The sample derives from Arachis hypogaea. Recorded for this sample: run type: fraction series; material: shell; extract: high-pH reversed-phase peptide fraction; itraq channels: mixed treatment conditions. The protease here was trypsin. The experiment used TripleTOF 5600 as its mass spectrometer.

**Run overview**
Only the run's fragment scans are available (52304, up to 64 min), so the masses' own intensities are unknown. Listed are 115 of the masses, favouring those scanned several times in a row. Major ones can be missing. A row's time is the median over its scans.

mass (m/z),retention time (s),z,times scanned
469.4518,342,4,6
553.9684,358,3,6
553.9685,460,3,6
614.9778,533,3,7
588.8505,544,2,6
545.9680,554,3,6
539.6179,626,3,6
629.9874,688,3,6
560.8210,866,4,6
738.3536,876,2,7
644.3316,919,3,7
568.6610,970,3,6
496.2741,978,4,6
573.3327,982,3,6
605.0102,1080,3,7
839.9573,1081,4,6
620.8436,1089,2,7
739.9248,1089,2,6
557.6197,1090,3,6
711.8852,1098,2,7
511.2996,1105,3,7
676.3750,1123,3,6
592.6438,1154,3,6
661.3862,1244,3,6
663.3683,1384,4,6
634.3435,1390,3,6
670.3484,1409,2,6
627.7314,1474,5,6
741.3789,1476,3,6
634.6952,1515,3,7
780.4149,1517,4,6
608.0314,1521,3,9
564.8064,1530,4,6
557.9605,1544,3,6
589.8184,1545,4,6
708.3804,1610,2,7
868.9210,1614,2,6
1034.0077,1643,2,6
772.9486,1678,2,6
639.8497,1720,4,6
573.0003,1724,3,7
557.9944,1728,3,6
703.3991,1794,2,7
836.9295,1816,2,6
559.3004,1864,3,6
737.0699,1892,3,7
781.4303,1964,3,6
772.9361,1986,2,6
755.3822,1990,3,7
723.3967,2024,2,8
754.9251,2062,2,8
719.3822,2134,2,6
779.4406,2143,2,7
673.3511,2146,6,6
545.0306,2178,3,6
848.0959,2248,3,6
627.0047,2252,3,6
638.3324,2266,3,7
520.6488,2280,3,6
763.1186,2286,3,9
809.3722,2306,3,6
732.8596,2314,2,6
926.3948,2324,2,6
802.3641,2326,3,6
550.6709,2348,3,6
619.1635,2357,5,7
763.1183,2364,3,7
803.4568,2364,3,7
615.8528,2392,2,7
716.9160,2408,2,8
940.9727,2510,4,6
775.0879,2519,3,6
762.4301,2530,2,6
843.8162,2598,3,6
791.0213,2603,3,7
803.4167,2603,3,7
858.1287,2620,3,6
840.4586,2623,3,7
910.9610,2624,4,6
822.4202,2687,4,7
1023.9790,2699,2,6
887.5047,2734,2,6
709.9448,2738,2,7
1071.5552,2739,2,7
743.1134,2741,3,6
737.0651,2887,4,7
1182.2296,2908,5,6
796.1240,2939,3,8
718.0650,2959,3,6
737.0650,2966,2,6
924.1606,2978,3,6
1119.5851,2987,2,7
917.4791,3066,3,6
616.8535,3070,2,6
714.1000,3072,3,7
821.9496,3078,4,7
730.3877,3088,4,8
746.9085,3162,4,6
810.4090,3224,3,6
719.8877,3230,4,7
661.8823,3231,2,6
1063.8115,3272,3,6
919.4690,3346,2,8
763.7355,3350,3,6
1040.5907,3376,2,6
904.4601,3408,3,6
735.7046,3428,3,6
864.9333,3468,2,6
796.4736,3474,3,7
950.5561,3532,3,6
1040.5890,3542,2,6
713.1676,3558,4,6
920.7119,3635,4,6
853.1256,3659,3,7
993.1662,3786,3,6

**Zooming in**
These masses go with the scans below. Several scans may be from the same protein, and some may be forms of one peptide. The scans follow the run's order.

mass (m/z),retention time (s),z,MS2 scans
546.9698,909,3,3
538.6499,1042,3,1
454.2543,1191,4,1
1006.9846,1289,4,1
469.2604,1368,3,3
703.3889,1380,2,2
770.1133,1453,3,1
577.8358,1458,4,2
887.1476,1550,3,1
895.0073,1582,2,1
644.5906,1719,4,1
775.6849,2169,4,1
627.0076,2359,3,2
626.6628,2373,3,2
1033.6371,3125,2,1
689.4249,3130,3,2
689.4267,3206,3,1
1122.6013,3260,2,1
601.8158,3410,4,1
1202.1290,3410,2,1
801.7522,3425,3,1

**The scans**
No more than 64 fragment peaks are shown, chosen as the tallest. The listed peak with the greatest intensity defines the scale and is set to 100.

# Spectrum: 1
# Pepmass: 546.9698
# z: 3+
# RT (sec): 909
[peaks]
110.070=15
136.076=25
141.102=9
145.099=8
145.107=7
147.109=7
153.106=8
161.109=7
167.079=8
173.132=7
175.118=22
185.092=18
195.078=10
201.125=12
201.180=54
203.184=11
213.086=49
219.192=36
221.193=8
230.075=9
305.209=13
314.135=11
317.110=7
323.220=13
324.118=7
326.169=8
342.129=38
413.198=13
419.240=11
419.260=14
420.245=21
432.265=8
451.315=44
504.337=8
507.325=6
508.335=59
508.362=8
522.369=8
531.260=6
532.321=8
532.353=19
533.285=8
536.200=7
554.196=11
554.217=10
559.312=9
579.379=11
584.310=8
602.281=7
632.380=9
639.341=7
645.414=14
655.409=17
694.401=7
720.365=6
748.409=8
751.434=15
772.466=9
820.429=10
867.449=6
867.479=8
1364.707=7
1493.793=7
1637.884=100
Call: [iTRAQ8plex]-DRIEGMSIASVR picked at isotope +1 (confidence 0.70)
From: Transcription factor Pur-alpha 1 (Ahy_A04g020325, A0A444ZHK3), if the peptide is right
Peak assignments: 175.118: y1 | 432.265: y4 | 632.380: y6 | 820.429: y8 | 420.245: b1 | 639.341: b9 2+ | 1364.707: b10 | 559.312: b2-NH3 | 1637.884: p | 305.209: cleaved tag

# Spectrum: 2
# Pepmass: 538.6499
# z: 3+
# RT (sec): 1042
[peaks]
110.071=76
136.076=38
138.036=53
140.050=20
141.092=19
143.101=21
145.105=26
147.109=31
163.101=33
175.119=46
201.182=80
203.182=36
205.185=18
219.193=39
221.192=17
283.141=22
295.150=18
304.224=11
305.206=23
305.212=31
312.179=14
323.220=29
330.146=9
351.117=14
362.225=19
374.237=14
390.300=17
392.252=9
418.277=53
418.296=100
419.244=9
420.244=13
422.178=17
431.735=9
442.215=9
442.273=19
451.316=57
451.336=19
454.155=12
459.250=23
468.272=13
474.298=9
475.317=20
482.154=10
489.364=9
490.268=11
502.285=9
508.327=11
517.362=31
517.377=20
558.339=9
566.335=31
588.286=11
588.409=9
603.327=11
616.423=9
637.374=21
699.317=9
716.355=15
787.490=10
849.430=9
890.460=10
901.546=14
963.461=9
Call: [iTRAQ8plex]-IVVGNNFDK[iTRAQ8plex] (confidence 0.99)
From: Protein disulfide-isomerase (Ahy_B08g094091, A0A444Y833)
Peak assignments: 451.316: y1 | 566.335: y2 | 418.296: b1 | 517.362: b2 | 616.423: b3 | 787.490: b5 | 901.546: b6 | 390.300: a1 | 489.364: a2 | 305.212: cleaved tag

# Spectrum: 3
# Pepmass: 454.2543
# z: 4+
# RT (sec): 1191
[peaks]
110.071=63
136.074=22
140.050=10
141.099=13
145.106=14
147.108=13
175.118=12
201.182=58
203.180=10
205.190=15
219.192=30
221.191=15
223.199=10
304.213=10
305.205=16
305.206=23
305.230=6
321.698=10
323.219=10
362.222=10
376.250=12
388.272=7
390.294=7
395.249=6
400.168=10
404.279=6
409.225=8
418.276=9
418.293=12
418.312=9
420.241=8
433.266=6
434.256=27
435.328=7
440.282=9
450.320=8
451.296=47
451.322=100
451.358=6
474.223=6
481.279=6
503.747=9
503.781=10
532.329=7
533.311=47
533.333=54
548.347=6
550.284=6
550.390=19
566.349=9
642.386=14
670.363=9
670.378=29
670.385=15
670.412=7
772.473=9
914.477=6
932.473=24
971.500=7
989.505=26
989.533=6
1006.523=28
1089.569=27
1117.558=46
Call: [iTRAQ8plex]-LN[Deamidated]HFDGQFVK[iTRAQ8plex] (confidence 0.99)
From: Protein disulfide-isomerase (Ahy_B08g094091, A0A444Y833)
Peak assignments: 451.322: y1 | 550.390: y2 | 418.293: b1 | 533.333: b2 | 670.385: b3 | 409.225: b4 2+ | 932.473: b5 | 989.505: b6 | 1117.558: b7 | 433.266: y5-NH3 2+ | 914.477: b5-H2O | 971.500: b6-H2O | 550.284: b7-H2O 2+ | 390.294: a1 | 642.386: a3 | 1089.569: a7 | 110.071: immonium H

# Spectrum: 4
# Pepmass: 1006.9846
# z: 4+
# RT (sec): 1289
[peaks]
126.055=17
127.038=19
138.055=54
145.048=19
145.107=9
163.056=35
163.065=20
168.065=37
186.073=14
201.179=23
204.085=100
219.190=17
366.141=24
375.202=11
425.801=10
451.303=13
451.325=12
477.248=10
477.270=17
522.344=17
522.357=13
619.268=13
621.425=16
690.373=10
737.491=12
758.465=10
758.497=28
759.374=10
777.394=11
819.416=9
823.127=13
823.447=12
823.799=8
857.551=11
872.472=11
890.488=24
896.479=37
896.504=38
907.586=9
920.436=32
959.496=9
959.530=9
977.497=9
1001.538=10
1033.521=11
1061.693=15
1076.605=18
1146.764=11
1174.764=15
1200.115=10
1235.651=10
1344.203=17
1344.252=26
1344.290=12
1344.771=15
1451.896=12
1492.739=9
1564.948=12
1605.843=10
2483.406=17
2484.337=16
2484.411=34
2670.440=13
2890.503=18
Call: [iTRAQ8plex]-K[iTRAQ8plex]IGPGIYN[Glycan:HexNAc2Hex7]ITTVEDAER (confidence 0.90)
From: Protein disulfide-isomerase (Ahy_B08g094091, A0A444Y833)
Peak assignments: 375.202: y3 | 619.268: y5 | 920.436: y8 | 1033.521: y9 | 425.801: b2 2+ | 1061.693: b5 | 1174.764: b6 | 1451.896: b8 | 1564.948: b9 | 522.344: b5-H2O 2+ | 138.055: ox HexNAc fragment | 168.065: ox HexNAc-2H2O | 186.073: ox HexNAc-H2O | 204.085: ox HexNAc | 366.141: ox HexHexNAc | 896.504: Y1 3+ | 1344.252: Y1 2+ | 2484.411: Y0 | 2890.503: Y2

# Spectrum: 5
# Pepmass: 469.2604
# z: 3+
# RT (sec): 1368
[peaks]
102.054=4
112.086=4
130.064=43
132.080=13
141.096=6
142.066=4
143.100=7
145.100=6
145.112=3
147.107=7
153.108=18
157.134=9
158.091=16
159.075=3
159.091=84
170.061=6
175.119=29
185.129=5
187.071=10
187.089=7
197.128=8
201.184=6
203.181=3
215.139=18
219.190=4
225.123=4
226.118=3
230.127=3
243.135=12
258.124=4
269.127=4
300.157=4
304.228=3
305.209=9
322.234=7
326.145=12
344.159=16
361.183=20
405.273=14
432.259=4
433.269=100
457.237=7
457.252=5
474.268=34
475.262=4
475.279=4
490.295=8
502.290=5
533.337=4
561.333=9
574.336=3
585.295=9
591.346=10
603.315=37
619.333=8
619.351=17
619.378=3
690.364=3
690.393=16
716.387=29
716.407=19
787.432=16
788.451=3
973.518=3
Call: [iTRAQ8plex]-QWALEIGER (confidence 0.99)
From: Uncharacterized protein (Ahy_A05g023187, A0A445D2J9)
Peak assignments: 175.119: y1 | 361.183: y3 | 474.268: y4 | 603.315: y5 | 716.387: y6 | 787.432: y7 | 973.518: y8 | 433.269: b1 | 619.351: b2 | 690.393: b3 | 158.091: y1-NH3 | 344.159: y3-NH3 | 457.237: y4-NH3 | 585.295: y5-H2O | 405.273: a1 | 591.346: a2 | 157.134: internal AL-CO | 159.075: internal GE-CO | 185.129: internal AL | 187.071: internal GE | 215.139: internal LE-CO | 225.123: internal LE-H2O | 230.127: internal WA-CO | 243.135: internal LE | 258.124: internal WA | 300.157: internal EIG | 102.054: immonium E | 112.086: immonium R-NH3 | 159.091: immonium W

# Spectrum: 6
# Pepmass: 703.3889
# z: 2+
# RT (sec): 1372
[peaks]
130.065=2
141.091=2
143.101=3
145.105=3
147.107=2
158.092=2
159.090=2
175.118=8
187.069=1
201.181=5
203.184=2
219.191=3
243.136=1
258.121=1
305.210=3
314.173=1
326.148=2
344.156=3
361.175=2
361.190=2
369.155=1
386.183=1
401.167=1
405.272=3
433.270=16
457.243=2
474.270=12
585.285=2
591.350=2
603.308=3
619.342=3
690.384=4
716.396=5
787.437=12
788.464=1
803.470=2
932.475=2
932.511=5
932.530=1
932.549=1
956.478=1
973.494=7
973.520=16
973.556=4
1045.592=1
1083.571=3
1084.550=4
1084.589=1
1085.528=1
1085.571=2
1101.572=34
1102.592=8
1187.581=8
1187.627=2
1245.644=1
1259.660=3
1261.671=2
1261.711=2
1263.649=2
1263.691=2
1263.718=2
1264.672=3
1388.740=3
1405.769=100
The same neutral mass as scan 5, in a different charge state and at about the same time. Recurring here: scan 5's b2, b3, y1, y4, y5, y6, y7 and y8.
Call: [iTRAQ8plex]-QWALEIGER (confidence 0.99)
From: Uncharacterized protein (Ahy_A05g023187, A0A445D2J9)
Peak assignments: 175.118: y1 | 474.270: y4 | 603.308: y5 | 716.396: y6 | 787.437: y7 | 973.520: y8 | 433.270: b1 | 619.342: b2 | 690.384: b3 | 803.470: b4 | 932.511: b5 | 1045.592: b6 | 158.092: y1-NH3 | 344.156: y3-NH3 | 457.243: y4-NH3 | 956.478: y8-NH3 | 1084.589: b7-H2O | 405.272: a1 | 591.350: a2 | 1405.769: p | 314.173: internal ALE | 159.090: immonium W | 305.210: cleaved tag

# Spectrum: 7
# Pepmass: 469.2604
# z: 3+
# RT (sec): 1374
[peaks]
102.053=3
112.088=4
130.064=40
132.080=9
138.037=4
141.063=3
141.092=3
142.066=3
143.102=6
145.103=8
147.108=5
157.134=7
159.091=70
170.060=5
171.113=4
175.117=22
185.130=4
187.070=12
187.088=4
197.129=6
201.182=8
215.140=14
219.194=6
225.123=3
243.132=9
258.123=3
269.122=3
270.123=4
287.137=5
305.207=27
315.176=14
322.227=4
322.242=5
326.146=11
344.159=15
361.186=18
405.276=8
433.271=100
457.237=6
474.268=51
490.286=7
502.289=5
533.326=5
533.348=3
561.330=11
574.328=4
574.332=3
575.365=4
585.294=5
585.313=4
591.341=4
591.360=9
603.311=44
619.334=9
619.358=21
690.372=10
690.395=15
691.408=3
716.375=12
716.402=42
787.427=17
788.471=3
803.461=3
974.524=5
Same precursor as scan 5 and at about the same time. Shared peaks include that scan's b2, b3, y1, y3, y4, y5, y6 and y7.
Call: [iTRAQ8plex]-QWALEIGER (confidence 0.99)
From: Uncharacterized protein (Ahy_A05g023187, A0A445D2J9)
Peak assignments: 175.117: y1 | 361.186: y3 | 474.268: y4 | 603.311: y5 | 716.402: y6 | 787.427: y7 | 433.271: b1 | 619.358: b2 | 690.395: b3 | 803.461: b4 | 287.137: y2-NH3 | 344.159: y3-NH3 | 457.237: y4-NH3 | 585.294: y5-H2O | 405.276: a1 | 591.360: a2 | 157.134: internal AL-CO | 171.113: internal IG | 185.130: internal AL | 187.070: internal GE | 258.123: internal WA | 112.088: immonium R-NH3 | 159.091: immonium W

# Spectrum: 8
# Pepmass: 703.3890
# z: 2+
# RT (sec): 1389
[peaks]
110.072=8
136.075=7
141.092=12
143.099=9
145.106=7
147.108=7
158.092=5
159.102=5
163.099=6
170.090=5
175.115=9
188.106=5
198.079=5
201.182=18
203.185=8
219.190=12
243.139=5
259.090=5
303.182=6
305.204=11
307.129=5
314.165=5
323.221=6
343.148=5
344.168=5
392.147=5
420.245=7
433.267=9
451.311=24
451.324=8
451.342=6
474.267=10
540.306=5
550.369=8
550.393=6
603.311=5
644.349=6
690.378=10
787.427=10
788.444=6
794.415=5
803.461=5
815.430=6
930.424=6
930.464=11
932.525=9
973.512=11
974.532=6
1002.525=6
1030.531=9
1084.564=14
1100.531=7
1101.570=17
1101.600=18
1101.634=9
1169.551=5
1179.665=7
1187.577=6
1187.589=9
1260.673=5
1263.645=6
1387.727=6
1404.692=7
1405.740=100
The same precursor as scan 6 and at about the same time. Recurring here: that scan's b1, b3, b4, b5, y4, y5, y7 and y8.
Call: [iTRAQ8plex]-QWALEIGER (confidence 0.90)
From: Uncharacterized protein (Ahy_A05g023187, A0A445D2J9)
Peak assignments: 474.267: y4 | 603.311: y5 | 787.427: y7 | 973.512: y8 | 433.267: b1 | 690.378: b3 | 803.461: b4 | 932.525: b5 | 158.092: y1-NH3

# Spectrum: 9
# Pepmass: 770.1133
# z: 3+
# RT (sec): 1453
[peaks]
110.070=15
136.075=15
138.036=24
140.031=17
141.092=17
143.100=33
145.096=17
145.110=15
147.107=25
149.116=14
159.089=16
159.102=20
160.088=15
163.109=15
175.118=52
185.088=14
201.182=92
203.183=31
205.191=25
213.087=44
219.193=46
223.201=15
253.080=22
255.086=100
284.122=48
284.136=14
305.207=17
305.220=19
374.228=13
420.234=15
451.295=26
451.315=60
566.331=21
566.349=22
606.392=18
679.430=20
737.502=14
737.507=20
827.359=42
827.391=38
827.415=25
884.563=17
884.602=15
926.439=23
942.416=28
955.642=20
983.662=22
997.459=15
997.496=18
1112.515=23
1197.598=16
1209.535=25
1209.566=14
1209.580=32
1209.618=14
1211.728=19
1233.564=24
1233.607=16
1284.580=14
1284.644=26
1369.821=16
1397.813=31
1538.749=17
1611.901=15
Call: [iTRAQ8plex]-K[iTRAQ8plex]FVLDGEMTIDK[iTRAQ8plex] (confidence 0.90)
From: Protein disulfide-isomerase (Ahy_B08g094091, A0A444Y833)
Peak assignments: 451.315: y1 | 566.349: y2 | 679.430: y3 | 737.507: b1 | 983.662: b3 | 606.392: b5 2+ | 1397.813: b7 | 1611.901: b9-H2O | 955.642: a3

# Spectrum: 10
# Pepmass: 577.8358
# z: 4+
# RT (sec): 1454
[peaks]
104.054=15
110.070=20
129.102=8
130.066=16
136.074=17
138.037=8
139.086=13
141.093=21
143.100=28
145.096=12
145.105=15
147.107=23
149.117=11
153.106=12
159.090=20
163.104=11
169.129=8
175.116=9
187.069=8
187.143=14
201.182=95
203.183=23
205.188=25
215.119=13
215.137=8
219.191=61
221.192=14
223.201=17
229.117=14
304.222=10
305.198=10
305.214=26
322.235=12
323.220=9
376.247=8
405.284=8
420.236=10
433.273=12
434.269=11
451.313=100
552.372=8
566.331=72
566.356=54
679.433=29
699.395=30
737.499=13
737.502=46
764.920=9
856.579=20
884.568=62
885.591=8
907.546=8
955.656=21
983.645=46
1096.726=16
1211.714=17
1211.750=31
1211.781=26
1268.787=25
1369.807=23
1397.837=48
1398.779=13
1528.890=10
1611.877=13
Same neutral mass as scan 9, at another charge and at about the same time. The peaks in common include scan 9's b1, b3, b7, y1, y2 and y3.
Call: [iTRAQ8plex]-K[iTRAQ8plex]FVLDGEMTIDK[iTRAQ8plex] (confidence 0.99)
From: Protein disulfide-isomerase (Ahy_B08g094091, A0A444Y833)
Peak assignments: 451.313: y1 | 566.356: y2 | 679.433: y3 | 737.502: b1 | 884.568: b2 | 983.645: b3 | 1096.726: b4 | 1211.750: b5 | 1268.787: b6 | 1397.837: b7 | 1528.890: b8 | 1611.877: b9-H2O | 856.579: a2 | 955.656: a3 | 104.054: immonium M | 305.214: cleaved tag

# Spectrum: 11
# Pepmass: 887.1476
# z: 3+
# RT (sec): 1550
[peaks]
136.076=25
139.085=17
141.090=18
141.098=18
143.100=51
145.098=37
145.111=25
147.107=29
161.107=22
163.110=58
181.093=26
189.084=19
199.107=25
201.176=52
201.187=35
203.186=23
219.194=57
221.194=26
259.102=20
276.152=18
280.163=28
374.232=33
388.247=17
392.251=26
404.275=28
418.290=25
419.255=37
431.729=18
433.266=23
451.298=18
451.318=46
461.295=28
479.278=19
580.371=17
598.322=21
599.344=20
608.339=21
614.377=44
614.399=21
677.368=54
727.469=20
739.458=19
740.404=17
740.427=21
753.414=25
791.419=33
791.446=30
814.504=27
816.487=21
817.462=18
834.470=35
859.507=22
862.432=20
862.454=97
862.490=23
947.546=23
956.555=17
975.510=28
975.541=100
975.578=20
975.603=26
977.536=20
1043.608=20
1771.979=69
Call: [iTRAQ8plex]-SLGDNAIPTVQSESAASLYK[iTRAQ8plex] (confidence 0.99)
From: Uncharacterized protein (Ahy_A03g010220, A0A445DLL9)
Peak assignments: 451.318: y1 | 614.377: y2 | 727.469: y3 | 814.504: y4 | 956.555: y6 | 1043.608: y7 | 392.251: b1 | 677.368: b4 | 791.419: b5 | 862.454: b6 | 975.541: b7 | 947.546: a7 | 136.076: immonium Y

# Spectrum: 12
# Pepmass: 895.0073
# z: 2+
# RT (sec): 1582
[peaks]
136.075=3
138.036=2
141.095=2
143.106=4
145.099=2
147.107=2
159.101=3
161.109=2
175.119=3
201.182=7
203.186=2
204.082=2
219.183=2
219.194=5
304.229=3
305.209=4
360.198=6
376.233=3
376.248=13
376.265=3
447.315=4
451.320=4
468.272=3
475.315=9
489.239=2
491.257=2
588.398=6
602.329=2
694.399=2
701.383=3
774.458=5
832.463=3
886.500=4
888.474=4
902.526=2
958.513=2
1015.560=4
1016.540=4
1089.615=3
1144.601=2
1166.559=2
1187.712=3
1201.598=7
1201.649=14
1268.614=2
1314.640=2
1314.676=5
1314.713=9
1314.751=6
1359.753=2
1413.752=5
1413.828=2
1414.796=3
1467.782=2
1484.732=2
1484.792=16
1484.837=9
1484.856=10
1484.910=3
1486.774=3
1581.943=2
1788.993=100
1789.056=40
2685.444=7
Call: [iTRAQ8plex]-AVLGEGASVVLEGQR (confidence 0.99)
From: Uncharacterized protein (Ahy_B03g068032, A0A445A8N8)
Peak assignments: 175.119: y1 | 360.198: y3 | 489.239: y4 | 602.329: y5 | 701.383: y6 | 958.513: y9 | 1015.560: y10 | 1144.601: y11 | 1201.598: y12 | 1314.713: y13 | 1413.752: y14 | 376.248: b1 | 475.315: b2 | 588.398: b3 | 774.458: b5 | 902.526: b7 | 1187.712: b10 | 447.315: a2 | 886.500: p-NH3 2+ | 1788.993: p | 305.209: cleaved tag

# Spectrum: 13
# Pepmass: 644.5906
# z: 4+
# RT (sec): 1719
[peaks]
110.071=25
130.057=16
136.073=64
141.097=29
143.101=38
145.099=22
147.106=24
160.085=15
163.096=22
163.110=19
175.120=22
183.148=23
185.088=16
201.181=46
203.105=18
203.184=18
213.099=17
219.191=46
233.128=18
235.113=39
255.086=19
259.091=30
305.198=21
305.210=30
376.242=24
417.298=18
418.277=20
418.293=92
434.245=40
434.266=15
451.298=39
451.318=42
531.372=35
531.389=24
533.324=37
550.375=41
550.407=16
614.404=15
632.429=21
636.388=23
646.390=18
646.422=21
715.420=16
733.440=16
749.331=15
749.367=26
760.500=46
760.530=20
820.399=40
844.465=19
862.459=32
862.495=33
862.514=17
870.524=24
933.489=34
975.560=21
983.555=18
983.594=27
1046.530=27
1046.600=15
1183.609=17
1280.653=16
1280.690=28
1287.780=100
Call: [iTRAQ8plex]-LITEADGYQPHLIAPEQGYR (confidence 0.90)
From: Dynamin-type G domain-containing protein (Ahy_B05g078854, A0A444Z8B7)
Peak assignments: 175.120: y1 | 749.367: y6 | 820.399: y7 | 933.489: y8 | 1183.609: y10 | 1280.690: y11 | 418.293: b1 | 531.389: b2 | 632.429: b3 | 110.071: immonium H | 136.073: immonium Y

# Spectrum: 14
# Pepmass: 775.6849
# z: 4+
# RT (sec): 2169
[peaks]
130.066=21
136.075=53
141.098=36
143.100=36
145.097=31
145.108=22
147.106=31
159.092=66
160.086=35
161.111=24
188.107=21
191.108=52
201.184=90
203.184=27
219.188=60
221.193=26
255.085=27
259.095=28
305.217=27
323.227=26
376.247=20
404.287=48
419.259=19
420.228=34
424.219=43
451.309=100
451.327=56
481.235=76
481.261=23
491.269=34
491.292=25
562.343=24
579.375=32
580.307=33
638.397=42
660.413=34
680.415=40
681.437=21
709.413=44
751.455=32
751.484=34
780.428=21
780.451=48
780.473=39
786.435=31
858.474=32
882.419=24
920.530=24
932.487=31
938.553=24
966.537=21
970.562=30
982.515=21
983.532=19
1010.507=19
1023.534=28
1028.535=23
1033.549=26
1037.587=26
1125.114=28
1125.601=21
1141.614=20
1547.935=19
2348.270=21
Call: [iTRAQ8plex]-VYAAAWAPNIGRPYETIAVATQK[iTRAQ8plex] picked at isotope +1 (confidence 0.75); else [iTRAQ8plex]-VYAAAWAPN[Deamidated]IGRPYETIAVATQK[iTRAQ8plex] (confidence 0.10)
From: Protein SEH1 (Ahy_A05g024699, A0A445D6T4)
Peak assignments (top candidate): 451.327: y1 | 579.375: y2 | 680.415: y3 | 751.455: y4 | 404.287: b1 | 709.413: b4 | 780.451: b5 | 966.537: b6 | 1037.587: b7 | 982.515: b15 2+ | 1125.114: b18 2+ | 2348.270: b19 | 562.343: y2-NH3 | 136.075: immonium Y | 159.092: immonium W

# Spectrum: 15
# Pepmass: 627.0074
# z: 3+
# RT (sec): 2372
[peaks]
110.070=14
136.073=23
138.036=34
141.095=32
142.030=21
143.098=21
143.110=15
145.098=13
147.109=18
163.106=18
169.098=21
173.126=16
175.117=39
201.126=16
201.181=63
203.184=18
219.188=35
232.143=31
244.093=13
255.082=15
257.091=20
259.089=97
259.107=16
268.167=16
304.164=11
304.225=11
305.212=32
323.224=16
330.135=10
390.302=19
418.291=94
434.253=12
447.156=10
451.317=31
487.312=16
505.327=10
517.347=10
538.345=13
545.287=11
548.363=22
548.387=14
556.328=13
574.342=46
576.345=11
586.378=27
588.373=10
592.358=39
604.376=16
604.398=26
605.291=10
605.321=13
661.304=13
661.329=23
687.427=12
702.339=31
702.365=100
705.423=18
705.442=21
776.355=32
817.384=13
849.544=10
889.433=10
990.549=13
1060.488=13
Call: [iTRAQ8plex]-LSSLLNEDPAVMER picked at isotope +1 (confidence 0.95)
From: Dynamin-type G domain-containing protein (Ahy_B05g078854, A0A444Z8B7)
Peak assignments: 175.117: y1 | 304.164: y2 | 702.365: y6 | 817.384: y7 | 1060.488: y9 | 418.291: b1 | 505.327: b2 | 592.358: b3 | 705.442: b4 | 487.312: b2-H2O | 574.342: b3-H2O | 687.427: b4-H2O | 390.302: a1 | 305.212: cleaved tag

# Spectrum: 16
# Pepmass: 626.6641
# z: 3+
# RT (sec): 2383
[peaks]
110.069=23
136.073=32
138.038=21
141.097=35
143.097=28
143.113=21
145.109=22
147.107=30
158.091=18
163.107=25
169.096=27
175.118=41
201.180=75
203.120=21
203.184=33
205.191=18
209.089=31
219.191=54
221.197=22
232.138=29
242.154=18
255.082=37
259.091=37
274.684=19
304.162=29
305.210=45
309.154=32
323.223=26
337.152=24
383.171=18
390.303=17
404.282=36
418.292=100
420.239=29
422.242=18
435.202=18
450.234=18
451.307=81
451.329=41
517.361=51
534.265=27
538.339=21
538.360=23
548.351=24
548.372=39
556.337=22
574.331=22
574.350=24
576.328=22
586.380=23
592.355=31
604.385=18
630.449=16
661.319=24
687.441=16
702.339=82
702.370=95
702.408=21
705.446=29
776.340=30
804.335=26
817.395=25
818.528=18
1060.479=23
Call: [iTRAQ8plex]-LSSLLNEDPAVMER (confidence 0.99)
From: Dynamin-type G domain-containing protein (Ahy_B05g078854, A0A444Z8B7)
Peak assignments: 175.118: y1 | 304.162: y2 | 435.202: y3 | 534.265: y4 | 702.370: y6 | 817.395: y7 | 1060.479: y9 | 418.292: b1 | 592.355: b3 | 705.446: b4 | 818.528: b5 | 158.091: y1-NH3 | 574.350: b3-H2O | 687.441: b4-H2O | 390.303: a1 | 305.210: cleaved tag

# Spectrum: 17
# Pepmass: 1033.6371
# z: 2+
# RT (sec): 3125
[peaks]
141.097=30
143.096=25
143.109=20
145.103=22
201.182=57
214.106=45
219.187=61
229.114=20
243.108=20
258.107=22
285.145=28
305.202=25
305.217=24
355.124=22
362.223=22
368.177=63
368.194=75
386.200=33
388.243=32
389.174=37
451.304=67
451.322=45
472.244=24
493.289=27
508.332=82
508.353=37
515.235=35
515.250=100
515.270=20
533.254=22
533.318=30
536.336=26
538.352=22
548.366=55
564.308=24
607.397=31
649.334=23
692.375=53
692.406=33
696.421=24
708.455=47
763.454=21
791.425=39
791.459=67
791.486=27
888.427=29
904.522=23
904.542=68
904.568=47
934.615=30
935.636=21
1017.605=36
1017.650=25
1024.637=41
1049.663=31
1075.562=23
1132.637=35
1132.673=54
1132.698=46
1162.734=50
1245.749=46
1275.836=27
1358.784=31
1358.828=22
Call: [iTRAQ8plex]-TSAQVILDLITVGK[iTRAQ8plex] (confidence 0.99)
From: Uncharacterized protein (Ahy_A05g023187, A0A445D2J9)
Peak assignments: 451.322: y1 | 508.332: y2 | 607.397: y3 | 708.455: y4 | 934.615: y6 | 1049.663: y7 | 1162.734: y8 | 1275.836: y9 | 493.289: b2 | 692.375: b4 | 791.459: b5 | 904.542: b6 | 1017.605: b7 | 1132.637: b8 | 1245.749: b9 | 1358.828: b10 | 536.336: a3 | 1024.637: p-H2O 2+ | 386.200: internal SAQV

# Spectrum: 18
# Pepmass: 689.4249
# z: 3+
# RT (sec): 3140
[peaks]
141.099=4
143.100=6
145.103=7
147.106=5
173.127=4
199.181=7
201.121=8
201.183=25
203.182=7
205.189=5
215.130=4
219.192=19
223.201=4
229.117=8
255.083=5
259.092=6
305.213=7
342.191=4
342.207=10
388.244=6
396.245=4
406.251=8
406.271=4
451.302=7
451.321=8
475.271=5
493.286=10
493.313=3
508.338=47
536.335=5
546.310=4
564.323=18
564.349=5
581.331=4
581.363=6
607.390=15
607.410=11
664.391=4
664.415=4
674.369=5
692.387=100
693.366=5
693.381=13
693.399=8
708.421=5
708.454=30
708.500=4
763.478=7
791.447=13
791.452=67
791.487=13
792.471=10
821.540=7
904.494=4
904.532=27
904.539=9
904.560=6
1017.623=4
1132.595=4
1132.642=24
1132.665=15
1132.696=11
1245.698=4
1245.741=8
The same neutral mass as scan 17, at another charge and at about the same time. Shared peaks include that scan's b6, b7, b8, b9, y1, y2, y3 and y4.
Call: [iTRAQ8plex]-TSAQVILDLITVGK[iTRAQ8plex] (confidence 0.99)
From: Uncharacterized protein (Ahy_A05g023187, A0A445D2J9)
Peak assignments: 451.321: y1 | 508.338: y2 | 607.410: y3 | 708.454: y4 | 821.540: y5 | 493.286: b2 | 564.323: b3 | 692.387: b4 | 791.452: b5 | 904.539: b6 | 1017.623: b7 | 1132.642: b8 | 1245.741: b9 | 546.310: b3-H2O | 674.369: b4-H2O | 536.335: a3 | 664.391: a4 | 173.127: internal TV-CO | 201.121: internal TV | 229.117: internal LD | 305.213: cleaved tag

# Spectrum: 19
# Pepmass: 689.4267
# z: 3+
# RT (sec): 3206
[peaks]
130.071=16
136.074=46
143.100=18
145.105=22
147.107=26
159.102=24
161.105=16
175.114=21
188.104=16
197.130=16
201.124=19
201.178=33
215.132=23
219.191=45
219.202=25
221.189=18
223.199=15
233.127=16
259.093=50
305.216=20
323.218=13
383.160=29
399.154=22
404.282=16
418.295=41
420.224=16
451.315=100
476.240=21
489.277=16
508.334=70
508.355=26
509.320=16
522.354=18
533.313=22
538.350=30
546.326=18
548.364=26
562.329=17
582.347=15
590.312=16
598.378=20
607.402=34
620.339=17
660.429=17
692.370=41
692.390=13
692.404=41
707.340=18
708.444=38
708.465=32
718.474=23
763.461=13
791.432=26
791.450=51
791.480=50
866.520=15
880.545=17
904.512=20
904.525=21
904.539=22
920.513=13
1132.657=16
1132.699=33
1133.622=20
Same neutral mass as scan 17, at another charge. The peaks in common include that scan's b4, b5, b6, b8, y1, y2, y3 and y4.
Call: [iTRAQ8plex]-TSAQVILDLITVGK[iTRAQ8plex] (confidence 0.99)
From: Uncharacterized protein (Ahy_A05g023187, A0A445D2J9)
Peak assignments: 451.315: y1 | 508.334: y2 | 607.402: y3 | 708.465: y4 | 692.390: b4 | 791.450: b5 | 904.539: b6 | 1132.657: b8 | 546.326: b3-H2O | 763.461: a5

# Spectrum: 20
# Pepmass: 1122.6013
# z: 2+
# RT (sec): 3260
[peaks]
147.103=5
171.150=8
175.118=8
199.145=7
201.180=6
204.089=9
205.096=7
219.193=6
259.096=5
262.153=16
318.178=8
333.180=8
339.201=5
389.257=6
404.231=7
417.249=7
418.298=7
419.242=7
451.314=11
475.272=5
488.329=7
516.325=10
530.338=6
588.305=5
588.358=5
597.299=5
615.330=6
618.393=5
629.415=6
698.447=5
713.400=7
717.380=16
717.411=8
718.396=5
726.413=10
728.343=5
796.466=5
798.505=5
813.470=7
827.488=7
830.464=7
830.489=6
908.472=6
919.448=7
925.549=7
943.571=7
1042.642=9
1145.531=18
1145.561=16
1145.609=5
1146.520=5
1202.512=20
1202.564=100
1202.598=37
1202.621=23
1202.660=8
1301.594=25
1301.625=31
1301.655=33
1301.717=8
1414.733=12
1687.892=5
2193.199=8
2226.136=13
Call: VVLGFLNSLVGPESDELAAASR (confidence 0.99)
From: Protein disulfide-isomerase (Ahy_B08g094091, A0A444Y833)
Peak assignments: 175.118: y1 | 262.153: y2 | 404.231: y4 | 475.272: y5 | 588.358: y6 | 717.380: y7 | 919.448: y9 | 1145.531: y11 | 1202.564: y12 | 1301.625: y13 | 1414.733: y14 | 199.145: b2 | 516.325: b5 | 629.415: b6 | 830.489: b8 | 943.571: b9 | 1042.642: b10 | 726.413: b7-NH3 | 813.470: b8-NH3 | 925.549: b9-H2O | 171.150: a2 | 488.329: a5

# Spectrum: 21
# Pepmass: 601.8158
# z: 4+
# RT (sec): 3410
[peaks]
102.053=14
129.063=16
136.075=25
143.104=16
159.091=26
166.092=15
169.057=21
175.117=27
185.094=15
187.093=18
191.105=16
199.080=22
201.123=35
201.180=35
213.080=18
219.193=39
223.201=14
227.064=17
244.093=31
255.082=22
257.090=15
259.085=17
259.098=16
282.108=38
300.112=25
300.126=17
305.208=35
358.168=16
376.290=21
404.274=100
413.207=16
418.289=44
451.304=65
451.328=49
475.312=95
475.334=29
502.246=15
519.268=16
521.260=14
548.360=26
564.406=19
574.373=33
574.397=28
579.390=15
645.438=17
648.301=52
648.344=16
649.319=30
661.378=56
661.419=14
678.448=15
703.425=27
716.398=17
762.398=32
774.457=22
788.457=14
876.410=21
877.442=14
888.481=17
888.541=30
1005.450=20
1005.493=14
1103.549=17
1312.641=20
Call: [iTRAQ8plex]-VAVEGQPDSIVQDIENMVR picked at isotope +1 (confidence 0.90); else [iTRAQ8plex]-VAVEGQPDSIVQ[Deamidated]DIENMVR (confidence 0.05)
From: Dynamin-type G domain-containing protein (Ahy_B05g078854, A0A444Z8B7)
Peak assignments (top candidate): 175.117: y1 | 519.268: y4 | 648.301: y5 | 876.410: y7 | 1103.549: y9 | 404.274: b1 | 475.312: b2 | 574.397: b3 | 703.425: b4 | 502.246: y4-NH3 | 376.290: a1 | 102.053: immonium E | 305.208: cleaved tag

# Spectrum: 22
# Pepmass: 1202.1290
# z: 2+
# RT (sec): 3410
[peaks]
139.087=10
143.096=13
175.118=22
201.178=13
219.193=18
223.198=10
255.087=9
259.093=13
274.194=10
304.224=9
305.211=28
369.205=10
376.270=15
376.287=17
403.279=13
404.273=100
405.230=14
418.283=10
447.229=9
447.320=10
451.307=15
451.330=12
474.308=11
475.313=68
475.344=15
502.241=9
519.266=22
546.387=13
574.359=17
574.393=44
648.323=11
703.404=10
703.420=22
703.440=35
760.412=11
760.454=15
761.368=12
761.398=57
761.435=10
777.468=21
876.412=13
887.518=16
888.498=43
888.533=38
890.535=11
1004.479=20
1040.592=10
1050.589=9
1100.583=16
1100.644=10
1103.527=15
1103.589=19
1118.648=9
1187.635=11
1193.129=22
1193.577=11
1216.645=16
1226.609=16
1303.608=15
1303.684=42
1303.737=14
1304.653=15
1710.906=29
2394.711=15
Call: [iTRAQ8plex]-VAVEGQPDSIVQDIENMVR (confidence 0.99)
From: Dynamin-type G domain-containing protein (Ahy_B05g078854, A0A444Z8B7)
Peak assignments: 175.118: y1 | 405.230: y3 | 519.266: y4 | 648.323: y5 | 761.398: y6 | 876.412: y7 | 1004.479: y8 | 1216.645: y10 | 1303.684: y11 | 404.273: b1 | 475.313: b2 | 574.393: b3 | 703.420: b4 | 760.454: b5 | 888.498: b6 | 1100.583: b8 | 1187.635: b9 | 502.241: y4-NH3 | 376.287: a1 | 447.320: a2 | 546.387: a3 | 1193.129: p-H2O 2+ | 305.211: cleaved tag

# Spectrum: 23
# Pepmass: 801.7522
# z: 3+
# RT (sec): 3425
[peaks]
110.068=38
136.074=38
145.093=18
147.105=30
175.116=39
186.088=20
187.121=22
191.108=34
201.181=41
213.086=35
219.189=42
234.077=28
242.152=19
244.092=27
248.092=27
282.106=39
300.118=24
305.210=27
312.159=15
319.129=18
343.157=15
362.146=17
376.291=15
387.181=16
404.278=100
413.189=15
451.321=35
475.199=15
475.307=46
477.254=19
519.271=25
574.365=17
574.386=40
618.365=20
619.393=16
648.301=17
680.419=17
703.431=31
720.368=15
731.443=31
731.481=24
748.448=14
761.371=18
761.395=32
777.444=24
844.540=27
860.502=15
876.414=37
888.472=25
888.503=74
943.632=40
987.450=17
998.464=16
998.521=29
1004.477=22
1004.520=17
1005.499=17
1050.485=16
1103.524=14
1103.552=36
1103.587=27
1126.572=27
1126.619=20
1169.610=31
The same neutral mass as scan 22, in a different charge state and at about the same time. Recurring here: that scan's b3, b4, b6, y1, y4, y6, y7 and y8.
Call: [iTRAQ8plex]-VAVEGQPDSIVQDIENMVR (confidence 0.99)
From: Dynamin-type G domain-containing protein (Ahy_B05g078854, A0A444Z8B7)
Peak assignments: 175.116: y1 | 519.271: y4 | 648.301: y5 | 761.395: y6 | 876.414: y7 | 1004.477: y8 | 1103.552: y9 | 404.278: b1 | 475.307: b2 | 574.386: b3 | 703.431: b4 | 888.503: b6 | 987.450: y8-NH3 | 1169.610: b9-H2O | 376.291: a1 | 282.106: internal PDS-H2O | 300.118: internal PDS | 343.157: internal VQD | 305.210: cleaved tag

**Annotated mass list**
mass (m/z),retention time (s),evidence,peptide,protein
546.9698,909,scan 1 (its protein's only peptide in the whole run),[iTRAQ8plex]-DRIEGMSIASVR picked at isotope +1 (uncertain),"Transcription factor Pur-alpha 1 (A0A444ZHK3), if the peptide is right (rests on one peptide)"
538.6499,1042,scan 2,[iTRAQ8plex]-IVVGNNFDK[iTRAQ8plex],Protein disulfide-isomerase (A0A444Y833)
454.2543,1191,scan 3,[iTRAQ8plex]-LN[Deamidated]HFDGQFVK[iTRAQ8plex],Protein disulfide-isomerase (A0A444Y833)
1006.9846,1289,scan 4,[iTRAQ8plex]-K[iTRAQ8plex]IGPGIYN[Glycan:HexNAc2Hex7]ITTVEDAER,Protein disulfide-isomerase (A0A444Y833)
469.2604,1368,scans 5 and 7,[iTRAQ8plex]-QWALEIGER,Uncharacterized protein (A0A445D2J9)
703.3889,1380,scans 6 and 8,[iTRAQ8plex]-QWALEIGER,Uncharacterized protein (A0A445D2J9)
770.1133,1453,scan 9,[iTRAQ8plex]-K[iTRAQ8plex]FVLDGEMTIDK[iTRAQ8plex],Protein disulfide-isomerase (A0A444Y833)
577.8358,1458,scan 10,[iTRAQ8plex]-K[iTRAQ8plex]FVLDGEMTIDK[iTRAQ8plex],Protein disulfide-isomerase (A0A444Y833)
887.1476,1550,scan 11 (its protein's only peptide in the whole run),[iTRAQ8plex]-SLGDNAIPTVQSESAASLYK[iTRAQ8plex],Uncharacterized protein (A0A445DLL9) (rests on one peptide)
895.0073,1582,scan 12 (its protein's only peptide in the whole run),[iTRAQ8plex]-AVLGEGASVVLEGQR,Uncharacterized protein (A0A445A8N8) (rests on one peptide)
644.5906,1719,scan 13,[iTRAQ8plex]-LITEADGYQPHLIAPEQGYR,Dynamin-type G domain-containing protein (A0A444Z8B7)
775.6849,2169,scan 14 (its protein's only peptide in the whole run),[iTRAQ8plex]-VYAAAWAPNIGRPYETIAVATQK[iTRAQ8plex] picked at isotope +1 (uncertain),Protein SEH1 (A0A445D6T4) (rests on one peptide)
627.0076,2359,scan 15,[iTRAQ8plex]-LSSLLNEDPAVMER picked at isotope +1,Dynamin-type G domain-containing protein (A0A444Z8B7)
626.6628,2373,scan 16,[iTRAQ8plex]-LSSLLNEDPAVMER,Dynamin-type G domain-containing protein (A0A444Z8B7)
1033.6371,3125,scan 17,[iTRAQ8plex]-TSAQVILDLITVGK[iTRAQ8plex],Uncharacterized protein (A0A445D2J9)
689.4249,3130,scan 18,[iTRAQ8plex]-TSAQVILDLITVGK[iTRAQ8plex],Uncharacterized protein (A0A445D2J9)
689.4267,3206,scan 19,[iTRAQ8plex]-TSAQVILDLITVGK[iTRAQ8plex],Uncharacterized protein (A0A445D2J9)
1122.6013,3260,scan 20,VVLGFLNSLVGPESDELAAASR,Protein disulfide-isomerase (A0A444Y833)
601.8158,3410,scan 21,[iTRAQ8plex]-VAVEGQPDSIVQDIENMVR picked at isotope +1,Dynamin-type G domain-containing protein (A0A444Z8B7)
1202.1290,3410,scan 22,[iTRAQ8plex]-VAVEGQPDSIVQDIENMVR,Dynamin-type G domain-containing protein (A0A444Z8B7)
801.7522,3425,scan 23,[iTRAQ8plex]-VAVEGQPDSIVQDIENMVR,Dynamin-type G domain-containing protein (A0A444Z8B7)

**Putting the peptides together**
- Scans 2, 3, 4, 9, 10 and 20: 5 peptides of Protein disulfide-isomerase (Ahy_B08g094091, A0A444Y833). These scans cover residues 200-216, 224-245, 285-294, 396-407 and 439-447 of its 586 residues.
- Scans 5, 6, 7, 8, 17, 18 and 19: 2 peptides of Uncharacterized protein (Ahy_A05g023187, A0A445D2J9). These scans cover residues 202-210 and 471-484 of its 731 residues.
- Scans 13, 15, 16, 21, 22 and 23: 3 peptides of Dynamin-type G domain-containing protein (Ahy_B05g078854, A0A444Z8B7). These scans cover residues 149-167, 389-408 and 594-607 of its 989 residues.